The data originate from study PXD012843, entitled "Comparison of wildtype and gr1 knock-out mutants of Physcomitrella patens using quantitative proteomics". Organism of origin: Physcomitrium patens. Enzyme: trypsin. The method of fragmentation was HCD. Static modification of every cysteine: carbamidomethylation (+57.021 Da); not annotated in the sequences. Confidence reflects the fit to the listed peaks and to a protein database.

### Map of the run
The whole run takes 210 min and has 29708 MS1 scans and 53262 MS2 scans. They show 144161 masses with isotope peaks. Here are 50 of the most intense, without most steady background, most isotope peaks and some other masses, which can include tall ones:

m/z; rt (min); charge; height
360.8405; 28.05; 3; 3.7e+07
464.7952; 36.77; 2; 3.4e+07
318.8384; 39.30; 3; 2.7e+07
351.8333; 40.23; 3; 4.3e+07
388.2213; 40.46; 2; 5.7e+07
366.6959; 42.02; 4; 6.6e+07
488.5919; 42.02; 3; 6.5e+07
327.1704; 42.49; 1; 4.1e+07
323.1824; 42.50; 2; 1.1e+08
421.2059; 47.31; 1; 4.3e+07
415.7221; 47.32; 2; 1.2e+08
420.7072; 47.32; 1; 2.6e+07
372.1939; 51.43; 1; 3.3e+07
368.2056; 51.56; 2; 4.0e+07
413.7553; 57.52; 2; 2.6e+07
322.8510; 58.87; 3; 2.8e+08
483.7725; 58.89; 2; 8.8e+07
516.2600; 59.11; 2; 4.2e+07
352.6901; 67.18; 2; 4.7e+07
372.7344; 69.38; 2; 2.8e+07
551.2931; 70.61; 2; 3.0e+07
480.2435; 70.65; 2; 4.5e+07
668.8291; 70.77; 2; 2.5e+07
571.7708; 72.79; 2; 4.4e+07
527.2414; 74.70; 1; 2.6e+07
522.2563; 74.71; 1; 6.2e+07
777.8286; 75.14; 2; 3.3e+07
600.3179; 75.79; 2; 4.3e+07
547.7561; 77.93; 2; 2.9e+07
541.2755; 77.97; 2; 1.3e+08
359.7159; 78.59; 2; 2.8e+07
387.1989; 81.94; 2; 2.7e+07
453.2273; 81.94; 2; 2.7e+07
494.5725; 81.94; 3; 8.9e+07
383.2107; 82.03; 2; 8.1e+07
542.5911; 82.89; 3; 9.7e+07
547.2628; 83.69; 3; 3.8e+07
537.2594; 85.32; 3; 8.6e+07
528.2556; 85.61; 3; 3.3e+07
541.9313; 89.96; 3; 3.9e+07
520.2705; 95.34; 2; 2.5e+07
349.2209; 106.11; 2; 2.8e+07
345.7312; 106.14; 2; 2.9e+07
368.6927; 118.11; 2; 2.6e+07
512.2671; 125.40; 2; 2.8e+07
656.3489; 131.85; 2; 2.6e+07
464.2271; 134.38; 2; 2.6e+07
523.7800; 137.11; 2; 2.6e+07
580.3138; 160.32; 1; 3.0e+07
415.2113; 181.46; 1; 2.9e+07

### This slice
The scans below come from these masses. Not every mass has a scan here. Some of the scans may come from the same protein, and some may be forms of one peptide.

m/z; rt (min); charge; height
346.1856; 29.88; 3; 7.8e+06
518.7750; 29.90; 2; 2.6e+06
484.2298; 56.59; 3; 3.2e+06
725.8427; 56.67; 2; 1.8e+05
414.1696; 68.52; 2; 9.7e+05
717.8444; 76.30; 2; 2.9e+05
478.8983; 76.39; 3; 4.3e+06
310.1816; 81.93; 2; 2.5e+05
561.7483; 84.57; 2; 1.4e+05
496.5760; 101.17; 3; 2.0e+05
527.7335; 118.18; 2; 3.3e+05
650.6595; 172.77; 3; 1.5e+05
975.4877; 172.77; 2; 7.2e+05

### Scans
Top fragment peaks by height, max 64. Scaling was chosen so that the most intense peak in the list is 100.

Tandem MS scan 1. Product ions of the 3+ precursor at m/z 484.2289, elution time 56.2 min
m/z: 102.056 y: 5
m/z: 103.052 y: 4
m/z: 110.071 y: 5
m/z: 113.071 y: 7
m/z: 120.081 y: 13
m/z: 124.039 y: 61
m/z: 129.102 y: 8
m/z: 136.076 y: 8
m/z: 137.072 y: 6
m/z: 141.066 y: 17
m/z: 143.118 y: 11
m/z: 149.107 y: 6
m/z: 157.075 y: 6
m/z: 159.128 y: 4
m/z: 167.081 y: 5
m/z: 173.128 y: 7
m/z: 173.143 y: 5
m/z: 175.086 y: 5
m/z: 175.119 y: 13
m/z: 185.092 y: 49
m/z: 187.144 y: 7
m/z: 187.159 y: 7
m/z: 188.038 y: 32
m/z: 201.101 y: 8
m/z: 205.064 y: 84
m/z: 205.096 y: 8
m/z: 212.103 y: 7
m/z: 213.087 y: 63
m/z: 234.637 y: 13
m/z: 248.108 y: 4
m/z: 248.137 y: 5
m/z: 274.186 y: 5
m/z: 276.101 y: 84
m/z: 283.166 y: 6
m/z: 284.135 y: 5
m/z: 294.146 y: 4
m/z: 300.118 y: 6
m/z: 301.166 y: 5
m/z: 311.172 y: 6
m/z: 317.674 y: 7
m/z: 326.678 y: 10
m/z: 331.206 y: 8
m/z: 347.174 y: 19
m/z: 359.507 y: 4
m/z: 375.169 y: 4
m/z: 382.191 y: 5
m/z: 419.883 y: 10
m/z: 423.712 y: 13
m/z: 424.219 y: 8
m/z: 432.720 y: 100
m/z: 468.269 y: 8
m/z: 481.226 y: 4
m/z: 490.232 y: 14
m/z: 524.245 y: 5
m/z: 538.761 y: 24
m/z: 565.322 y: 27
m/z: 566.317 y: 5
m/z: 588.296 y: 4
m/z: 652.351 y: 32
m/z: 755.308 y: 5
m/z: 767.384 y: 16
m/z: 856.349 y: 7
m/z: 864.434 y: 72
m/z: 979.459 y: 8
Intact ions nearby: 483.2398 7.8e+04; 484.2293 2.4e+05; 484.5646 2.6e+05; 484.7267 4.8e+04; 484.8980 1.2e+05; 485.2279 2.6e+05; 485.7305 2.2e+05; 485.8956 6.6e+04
Peptide call: GM(ox)AVPDPDSPHGVR
Probability correct: 99%
Annotation: {"175.12": "y1+", "274.19": "y2+", "331.21": "y3+", "468.27": "y4+", "234.64": "y4++", "565.32": "y5+", "283.17": "y5++", "652.35": "y6+", "326.68": "y6++", "767.38": "y7+", "864.43": "y8+", "432.72": "y8++", "979.46": "y9+", "490.23": "y9++", "538.76": "y10++", "588.30": "y11++", "205.06": "b2+", "276.10": "b3+", "375.17": "b4+", "317.67": "y6-H2O++", "423.71": "y8-H2O++", "481.23": "y9-H2O++", "141.07": "b2-CH4SO+", "212.10": "b3-CH4SO+", "311.17": "b4-CH4SO+", "248.11": "a3+", "347.17": "a4+", "167.08": "internal SP-H2O", "185.09": "internal SP", "213.09": "internal PD", "300.12": "internal PDS", "110.07": "imm(H)"}

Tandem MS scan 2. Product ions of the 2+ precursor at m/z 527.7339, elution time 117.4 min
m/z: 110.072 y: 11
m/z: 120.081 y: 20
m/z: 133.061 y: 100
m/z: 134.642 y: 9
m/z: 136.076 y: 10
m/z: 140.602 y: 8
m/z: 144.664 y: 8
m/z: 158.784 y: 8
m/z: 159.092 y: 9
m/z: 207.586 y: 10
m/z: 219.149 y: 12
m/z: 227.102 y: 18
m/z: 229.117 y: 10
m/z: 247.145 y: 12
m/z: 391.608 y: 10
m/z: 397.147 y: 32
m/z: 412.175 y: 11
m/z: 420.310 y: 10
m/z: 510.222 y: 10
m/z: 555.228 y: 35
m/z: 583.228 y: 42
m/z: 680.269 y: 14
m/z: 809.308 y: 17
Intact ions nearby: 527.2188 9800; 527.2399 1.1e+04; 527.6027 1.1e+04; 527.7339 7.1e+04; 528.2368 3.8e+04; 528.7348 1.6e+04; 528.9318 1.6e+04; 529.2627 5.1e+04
Peptide call: DSHGWPELN
Probability correct: 99%
Annotation: {"133.06": "y1+", "397.15": "b4+", "583.23": "b5+", "229.12": "y2-NH3+", "555.23": "a5+", "227.10": "internal PE", "110.07": "imm(H)", "159.09": "imm(W)"}

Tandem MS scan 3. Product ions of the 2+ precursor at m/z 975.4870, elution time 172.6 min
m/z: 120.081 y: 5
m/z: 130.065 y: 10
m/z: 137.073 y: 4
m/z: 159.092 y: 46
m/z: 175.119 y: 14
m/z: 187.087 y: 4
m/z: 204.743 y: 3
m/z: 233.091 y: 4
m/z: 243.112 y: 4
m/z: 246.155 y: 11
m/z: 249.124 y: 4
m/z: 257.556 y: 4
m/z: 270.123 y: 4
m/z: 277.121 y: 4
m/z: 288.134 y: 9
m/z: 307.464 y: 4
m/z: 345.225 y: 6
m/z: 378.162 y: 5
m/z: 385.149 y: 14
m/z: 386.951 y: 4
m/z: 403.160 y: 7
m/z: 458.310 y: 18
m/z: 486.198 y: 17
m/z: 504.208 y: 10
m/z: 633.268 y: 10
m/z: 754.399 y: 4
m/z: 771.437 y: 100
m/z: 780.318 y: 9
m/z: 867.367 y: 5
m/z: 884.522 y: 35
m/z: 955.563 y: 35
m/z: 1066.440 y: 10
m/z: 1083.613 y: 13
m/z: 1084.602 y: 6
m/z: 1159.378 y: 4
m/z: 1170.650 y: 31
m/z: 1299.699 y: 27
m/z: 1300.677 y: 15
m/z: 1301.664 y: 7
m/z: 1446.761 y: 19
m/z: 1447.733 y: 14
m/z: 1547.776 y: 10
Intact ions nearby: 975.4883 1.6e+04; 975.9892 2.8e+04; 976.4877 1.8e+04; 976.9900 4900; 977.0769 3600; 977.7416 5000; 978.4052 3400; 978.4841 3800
Peptide call: DTWTFESQALPTDLVAR
Probability correct: 99%
Annotation: {"175.12": "y1+", "246.16": "y2+", "345.23": "y3+", "458.31": "y4+", "771.44": "y7+", "884.52": "y8+", "955.56": "y9+", "1083.61": "y10+", "1170.65": "y11+", "1299.70": "y12+", "1446.76": "y13+", "1547.78": "y14+", "403.16": "b3+", "504.21": "b4+", "780.32": "b6+", "867.37": "b7+", "1066.44": "b9+", "754.40": "y7-NH3+", "385.15": "b3-H2O+", "486.20": "b4-H2O+", "633.27": "b5-H2O+", "249.12": "internal TF", "270.12": "internal TW-H2O", "277.12": "internal FE", "288.13": "internal TW", "120.08": "imm(F)", "159.09": "imm(W)"}

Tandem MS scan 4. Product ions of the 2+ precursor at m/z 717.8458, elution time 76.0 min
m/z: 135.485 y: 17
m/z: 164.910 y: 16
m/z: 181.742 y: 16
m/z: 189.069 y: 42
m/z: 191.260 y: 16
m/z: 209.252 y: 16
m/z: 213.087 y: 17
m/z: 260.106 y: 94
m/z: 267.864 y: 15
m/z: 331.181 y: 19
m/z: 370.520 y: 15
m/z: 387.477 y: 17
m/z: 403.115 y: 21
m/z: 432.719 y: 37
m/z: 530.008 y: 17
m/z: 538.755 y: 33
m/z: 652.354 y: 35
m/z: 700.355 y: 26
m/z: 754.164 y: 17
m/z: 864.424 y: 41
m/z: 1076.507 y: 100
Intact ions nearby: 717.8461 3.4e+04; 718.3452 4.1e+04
Relative to scan 1, this peptide measures about 15.99 Da lighter. Shared peaks include that scan's y6+, y8+, y8++ and y10++. Moved by the same mass: that scan's b3+ to 260.11.
Peptide call: GMAVPDPDSPHGVR
Probability correct: 90%
Annotation: {"652.35": "y6+", "864.42": "y8+", "432.72": "y8++", "1076.51": "y10+", "538.76": "y10++", "189.07": "b2+", "260.11": "b3+", "213.09": "internal PD"}

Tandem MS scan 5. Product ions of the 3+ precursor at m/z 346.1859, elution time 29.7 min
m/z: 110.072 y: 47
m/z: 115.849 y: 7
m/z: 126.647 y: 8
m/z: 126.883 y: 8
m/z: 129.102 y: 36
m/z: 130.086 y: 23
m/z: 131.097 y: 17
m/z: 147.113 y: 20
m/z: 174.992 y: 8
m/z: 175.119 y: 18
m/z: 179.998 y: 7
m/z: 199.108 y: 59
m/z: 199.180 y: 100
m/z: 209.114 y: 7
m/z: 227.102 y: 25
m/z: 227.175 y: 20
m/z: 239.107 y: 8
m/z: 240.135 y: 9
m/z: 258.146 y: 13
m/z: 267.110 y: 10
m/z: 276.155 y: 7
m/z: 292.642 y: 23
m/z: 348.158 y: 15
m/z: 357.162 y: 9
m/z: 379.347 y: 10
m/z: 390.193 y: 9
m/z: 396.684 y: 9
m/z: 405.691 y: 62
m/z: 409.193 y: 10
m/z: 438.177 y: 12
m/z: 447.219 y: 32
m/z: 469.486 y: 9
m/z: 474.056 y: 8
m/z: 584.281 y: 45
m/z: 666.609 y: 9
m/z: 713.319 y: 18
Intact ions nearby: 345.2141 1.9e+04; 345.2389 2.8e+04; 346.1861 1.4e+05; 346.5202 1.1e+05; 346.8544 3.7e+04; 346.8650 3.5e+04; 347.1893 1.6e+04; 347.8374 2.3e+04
Peptide call: LLPEHGNEK
Probability correct: 99%
Annotation: {"147.11": "y1+", "276.16": "y2+", "390.19": "y3+", "447.22": "y4+", "584.28": "y5+", "292.64": "y5++", "713.32": "y6+", "357.16": "y6++", "405.69": "y7++", "227.18": "b2+", "129.10": "y1-H2O+", "130.09": "y1-NH3+", "258.15": "y2-H2O+", "348.16": "y6-H2O++", "396.68": "y7-H2O++", "199.18": "a2+", "199.11": "internal PE-CO", "227.10": "internal PE", "267.11": "internal EH", "110.07": "imm(H)"}

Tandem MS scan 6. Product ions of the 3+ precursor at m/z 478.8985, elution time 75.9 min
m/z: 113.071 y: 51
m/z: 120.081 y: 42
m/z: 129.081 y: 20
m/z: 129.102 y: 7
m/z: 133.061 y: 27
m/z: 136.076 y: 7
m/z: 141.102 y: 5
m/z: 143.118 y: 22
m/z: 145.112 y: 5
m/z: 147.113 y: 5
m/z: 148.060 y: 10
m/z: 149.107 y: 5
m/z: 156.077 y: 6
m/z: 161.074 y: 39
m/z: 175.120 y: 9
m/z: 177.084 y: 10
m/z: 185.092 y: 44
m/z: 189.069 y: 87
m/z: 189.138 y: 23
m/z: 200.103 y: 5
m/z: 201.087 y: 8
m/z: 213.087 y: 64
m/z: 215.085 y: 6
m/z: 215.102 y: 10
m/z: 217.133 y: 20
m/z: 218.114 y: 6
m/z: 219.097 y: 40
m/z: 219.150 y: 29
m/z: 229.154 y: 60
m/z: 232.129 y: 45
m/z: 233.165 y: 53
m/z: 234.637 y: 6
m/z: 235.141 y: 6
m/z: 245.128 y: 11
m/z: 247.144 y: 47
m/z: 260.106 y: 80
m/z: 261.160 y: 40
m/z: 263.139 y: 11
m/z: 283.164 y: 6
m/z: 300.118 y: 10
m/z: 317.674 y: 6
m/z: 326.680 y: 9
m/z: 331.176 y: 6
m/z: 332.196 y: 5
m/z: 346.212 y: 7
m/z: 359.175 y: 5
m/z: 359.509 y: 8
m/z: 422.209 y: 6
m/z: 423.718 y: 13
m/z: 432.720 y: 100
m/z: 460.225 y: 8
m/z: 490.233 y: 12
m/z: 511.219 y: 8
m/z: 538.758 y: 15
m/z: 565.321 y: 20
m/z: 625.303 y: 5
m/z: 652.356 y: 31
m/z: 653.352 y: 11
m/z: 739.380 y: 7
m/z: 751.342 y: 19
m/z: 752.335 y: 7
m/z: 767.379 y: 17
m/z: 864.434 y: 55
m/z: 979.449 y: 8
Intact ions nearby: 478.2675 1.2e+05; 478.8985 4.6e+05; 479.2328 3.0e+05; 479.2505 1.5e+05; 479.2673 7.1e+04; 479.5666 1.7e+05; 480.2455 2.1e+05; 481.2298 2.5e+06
Same neutral mass as scan 4, at another charge and at about the same time. Recurring here: that scan's b2+, b3+, y6+, y8+, y8++ and y10++.
Peptide call: GMAVPDPDSPHGVR
Probability correct: 99%
Annotation: {"175.12": "y1+", "234.64": "y4++", "565.32": "y5+", "283.16": "y5++", "652.36": "y6+", "326.68": "y6++", "767.38": "y7+", "864.43": "y8+", "432.72": "y8++", "979.45": "y9+", "490.23": "y9++", "538.76": "y10++", "189.07": "b2+", "260.11": "b3+", "359.18": "b4+", "317.67": "y6-H2O++", "423.72": "y8-H2O++", "161.07": "a2+", "300.12": "internal PDS"}

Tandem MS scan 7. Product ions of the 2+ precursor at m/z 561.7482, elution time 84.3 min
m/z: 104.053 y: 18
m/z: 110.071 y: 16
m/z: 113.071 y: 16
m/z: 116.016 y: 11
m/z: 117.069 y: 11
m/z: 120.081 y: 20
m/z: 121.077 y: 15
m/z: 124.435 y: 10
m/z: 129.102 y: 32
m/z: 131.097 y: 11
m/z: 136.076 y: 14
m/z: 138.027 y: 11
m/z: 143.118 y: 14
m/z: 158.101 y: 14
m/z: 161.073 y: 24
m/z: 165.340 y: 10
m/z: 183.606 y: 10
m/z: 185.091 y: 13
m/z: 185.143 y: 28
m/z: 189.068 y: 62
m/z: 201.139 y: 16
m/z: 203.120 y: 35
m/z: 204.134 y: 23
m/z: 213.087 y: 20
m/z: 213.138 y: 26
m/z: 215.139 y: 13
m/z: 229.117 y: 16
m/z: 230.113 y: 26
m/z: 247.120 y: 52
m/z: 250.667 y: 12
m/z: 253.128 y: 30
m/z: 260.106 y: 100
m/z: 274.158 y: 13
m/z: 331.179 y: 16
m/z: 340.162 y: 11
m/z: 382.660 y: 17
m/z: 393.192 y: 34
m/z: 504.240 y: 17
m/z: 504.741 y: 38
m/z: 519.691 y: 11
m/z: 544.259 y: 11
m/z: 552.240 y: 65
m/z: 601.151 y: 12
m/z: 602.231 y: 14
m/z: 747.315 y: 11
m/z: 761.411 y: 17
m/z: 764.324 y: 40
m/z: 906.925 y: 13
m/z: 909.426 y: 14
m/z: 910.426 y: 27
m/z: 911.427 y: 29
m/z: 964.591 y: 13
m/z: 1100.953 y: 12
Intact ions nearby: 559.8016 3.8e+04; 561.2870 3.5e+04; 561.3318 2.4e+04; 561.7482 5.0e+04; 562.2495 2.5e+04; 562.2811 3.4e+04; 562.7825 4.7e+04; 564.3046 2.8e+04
Compared with scan 6, this peptide measures about 312.19 Da lighter. The peaks in common include scan 6's b2+ and b3+. Moved by the same mass, divided by the ion's charge: that scan's y5+ to 253.13 (y2+ here), y6+ to 340.16 (y3+ here), y8+ to 552.24 (y5+ here), y10++ to 382.66 (y7++ here).
Peptide call: GMAVPDPDSPH
Probability correct: 99%
Annotation: {"253.13": "y2+", "340.16": "y3+", "552.24": "y5+", "764.32": "y7+", "382.66": "y7++", "189.07": "b2+", "260.11": "b3+", "161.07": "a2+", "104.05": "imm(M)", "110.07": "imm(H)"}

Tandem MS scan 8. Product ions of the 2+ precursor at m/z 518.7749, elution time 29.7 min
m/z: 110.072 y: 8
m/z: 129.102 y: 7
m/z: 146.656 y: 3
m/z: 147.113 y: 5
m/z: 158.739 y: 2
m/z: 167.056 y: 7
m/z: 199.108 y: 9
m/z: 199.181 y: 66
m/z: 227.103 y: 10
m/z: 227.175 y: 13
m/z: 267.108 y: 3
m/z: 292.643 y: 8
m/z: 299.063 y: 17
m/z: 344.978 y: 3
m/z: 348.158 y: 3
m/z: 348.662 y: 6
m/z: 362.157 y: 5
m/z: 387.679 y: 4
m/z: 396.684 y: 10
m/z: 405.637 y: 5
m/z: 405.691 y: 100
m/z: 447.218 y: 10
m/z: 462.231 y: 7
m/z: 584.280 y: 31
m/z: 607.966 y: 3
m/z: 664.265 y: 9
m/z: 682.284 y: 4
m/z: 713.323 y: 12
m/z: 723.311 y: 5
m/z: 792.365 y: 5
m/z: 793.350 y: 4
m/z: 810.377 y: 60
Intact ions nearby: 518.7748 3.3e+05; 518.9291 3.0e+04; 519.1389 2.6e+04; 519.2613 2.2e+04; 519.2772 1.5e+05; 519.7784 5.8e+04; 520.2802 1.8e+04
Same neutral mass as scan 5, in a different charge state and at about the same time. Shared peaks include that scan's b2+, y1+, y4+, y5+, y5++, y6+ and y7++.
Peptide call: LLPEHGNEK
Probability correct: 99%
Annotation: {"147.11": "y1+", "447.22": "y4+", "584.28": "y5+", "292.64": "y5++", "713.32": "y6+", "810.38": "y7+", "405.69": "y7++", "462.23": "y8++", "227.18": "b2+", "129.10": "y1-H2O+", "348.16": "y6-H2O++", "792.37": "y7-H2O+", "793.35": "y7-NH3+", "396.68": "y7-H2O++", "199.18": "a2+", "199.11": "internal PE-CO", "227.10": "internal PE", "267.11": "internal EH", "664.27": "internal PEHGNE", "110.07": "imm(H)"}

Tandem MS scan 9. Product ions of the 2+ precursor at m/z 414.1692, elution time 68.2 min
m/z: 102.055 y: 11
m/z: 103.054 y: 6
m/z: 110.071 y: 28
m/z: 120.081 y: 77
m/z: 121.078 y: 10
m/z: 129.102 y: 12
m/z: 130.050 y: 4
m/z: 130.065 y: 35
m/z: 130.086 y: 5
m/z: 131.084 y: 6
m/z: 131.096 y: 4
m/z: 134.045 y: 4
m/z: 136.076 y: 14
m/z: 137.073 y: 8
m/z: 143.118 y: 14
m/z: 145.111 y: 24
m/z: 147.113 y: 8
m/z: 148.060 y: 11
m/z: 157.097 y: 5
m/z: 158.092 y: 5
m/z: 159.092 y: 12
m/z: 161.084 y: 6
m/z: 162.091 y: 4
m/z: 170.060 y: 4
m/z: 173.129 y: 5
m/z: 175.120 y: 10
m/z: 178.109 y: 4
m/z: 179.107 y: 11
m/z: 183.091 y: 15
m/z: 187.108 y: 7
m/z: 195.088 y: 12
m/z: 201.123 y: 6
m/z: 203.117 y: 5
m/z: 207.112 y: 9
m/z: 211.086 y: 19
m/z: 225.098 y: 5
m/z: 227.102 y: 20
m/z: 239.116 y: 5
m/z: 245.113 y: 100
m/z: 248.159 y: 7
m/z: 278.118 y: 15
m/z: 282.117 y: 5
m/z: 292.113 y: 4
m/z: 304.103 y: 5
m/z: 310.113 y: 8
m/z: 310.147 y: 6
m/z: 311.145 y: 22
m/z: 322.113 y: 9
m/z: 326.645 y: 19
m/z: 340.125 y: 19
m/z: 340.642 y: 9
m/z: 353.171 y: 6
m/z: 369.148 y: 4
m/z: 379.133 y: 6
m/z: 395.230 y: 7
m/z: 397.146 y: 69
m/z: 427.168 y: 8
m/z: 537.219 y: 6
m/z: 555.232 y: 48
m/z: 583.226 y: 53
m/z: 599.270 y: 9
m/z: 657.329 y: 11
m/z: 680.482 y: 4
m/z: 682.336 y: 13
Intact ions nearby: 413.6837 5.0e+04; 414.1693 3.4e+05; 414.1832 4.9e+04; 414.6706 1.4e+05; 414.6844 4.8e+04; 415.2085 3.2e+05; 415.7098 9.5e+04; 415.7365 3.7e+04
Peptide call: DSHGWPE
Probability correct: 85%
Other contenders: none of these - 15%
Annotation: {"148.06": "y1+", "245.11": "y2+", "340.13": "b3+", "397.15": "b4+", "583.23": "b5+", "292.11": "b5++", "340.64": "b6++", "130.05": "y1-H2O+", "227.10": "y2-H2O+", "322.11": "b3-H2O+", "379.13": "b4-H2O+", "369.15": "a4+", "555.23": "a5+", "282.12": "internal SHG", "102.06": "imm(E)", "110.07": "imm(H)", "159.09": "imm(W)"}

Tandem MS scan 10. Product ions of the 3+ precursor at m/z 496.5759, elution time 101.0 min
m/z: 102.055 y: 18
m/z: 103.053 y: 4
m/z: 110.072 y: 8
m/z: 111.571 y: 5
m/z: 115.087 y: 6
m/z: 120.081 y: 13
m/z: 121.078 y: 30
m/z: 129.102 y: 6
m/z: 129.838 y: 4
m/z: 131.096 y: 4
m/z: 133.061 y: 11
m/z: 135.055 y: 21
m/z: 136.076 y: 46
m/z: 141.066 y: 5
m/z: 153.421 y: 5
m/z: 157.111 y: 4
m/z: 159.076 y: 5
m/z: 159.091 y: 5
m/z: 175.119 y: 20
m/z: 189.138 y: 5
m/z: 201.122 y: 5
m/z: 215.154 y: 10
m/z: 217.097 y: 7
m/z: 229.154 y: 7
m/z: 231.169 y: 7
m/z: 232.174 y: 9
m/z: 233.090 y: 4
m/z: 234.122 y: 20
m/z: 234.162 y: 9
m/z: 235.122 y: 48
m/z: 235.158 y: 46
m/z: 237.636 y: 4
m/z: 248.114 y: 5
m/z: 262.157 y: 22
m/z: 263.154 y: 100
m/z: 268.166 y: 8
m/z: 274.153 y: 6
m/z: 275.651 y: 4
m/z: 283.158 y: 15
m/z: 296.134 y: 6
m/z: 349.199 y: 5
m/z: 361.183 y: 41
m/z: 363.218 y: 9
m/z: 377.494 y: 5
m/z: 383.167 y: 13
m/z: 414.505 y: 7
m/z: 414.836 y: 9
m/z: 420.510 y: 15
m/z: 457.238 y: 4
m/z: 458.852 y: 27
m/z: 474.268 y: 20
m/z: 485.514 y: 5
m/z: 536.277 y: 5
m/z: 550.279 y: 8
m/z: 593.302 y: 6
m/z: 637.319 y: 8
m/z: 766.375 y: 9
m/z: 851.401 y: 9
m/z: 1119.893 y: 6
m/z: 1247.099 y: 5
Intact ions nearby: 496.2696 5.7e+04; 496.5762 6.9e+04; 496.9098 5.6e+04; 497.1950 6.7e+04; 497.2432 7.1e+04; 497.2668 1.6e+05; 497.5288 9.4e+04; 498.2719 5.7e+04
Peptide call: SAHSPIEEYIGER
Probability correct: 99%
Annotation: {"175.12": "y1+", "361.18": "y3+", "474.27": "y4+", "237.64": "y4++", "637.32": "y5+", "766.38": "y6+", "159.08": "b2+", "296.13": "b3+", "383.17": "b4+", "593.30": "b6+", "851.40": "b8+", "457.24": "y4-NH3+", "141.07": "b2-H2O+", "102.06": "imm(E)", "110.07": "imm(H)", "136.08": "imm(Y)"}

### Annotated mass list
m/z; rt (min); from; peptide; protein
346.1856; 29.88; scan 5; LLPEHGNEK; Lipoxygenase (A4ZFY7)
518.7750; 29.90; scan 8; LLPEHGNEK; Lipoxygenase (A4ZFY7)
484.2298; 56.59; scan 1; GM(ox)AVPDPDSPHGVR; Lipoxygenase (A4ZFY7)
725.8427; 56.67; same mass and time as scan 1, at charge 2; GM(ox)AVPDPDSPHGVR; Lipoxygenase (A4ZFY7)
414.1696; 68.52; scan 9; DSHGWPE; Lipoxygenase (A4ZFY7)
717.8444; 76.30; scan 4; GMAVPDPDSPHGVR; Lipoxygenase (A4ZFY7)
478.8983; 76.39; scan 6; GMAVPDPDSPHGVR; Lipoxygenase (A4ZFY7)
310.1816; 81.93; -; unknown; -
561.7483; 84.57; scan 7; GMAVPDPDSPH; Lipoxygenase (A4ZFY7)
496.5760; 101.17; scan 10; SAHSPIEEYIGER; Lipoxygenase (A4ZFY7)
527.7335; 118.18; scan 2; DSHGWPELN; Lipoxygenase (A4ZFY7)
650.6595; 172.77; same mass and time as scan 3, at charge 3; DTWTFESQALPTDLVAR; Lipoxygenase (A4ZFY7)
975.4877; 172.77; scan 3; DTWTFESQALPTDLVAR; Lipoxygenase (A4ZFY7)

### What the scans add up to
- Scans 1, 2, 3, 4, 5, 6, 7, 8, 9 and 10: 7 peptides of Lipoxygenase (LOC112292817, A4ZFY7). These scans cover residues 672-702, 762-770, 814-822 and 856-868 of its 938 residues.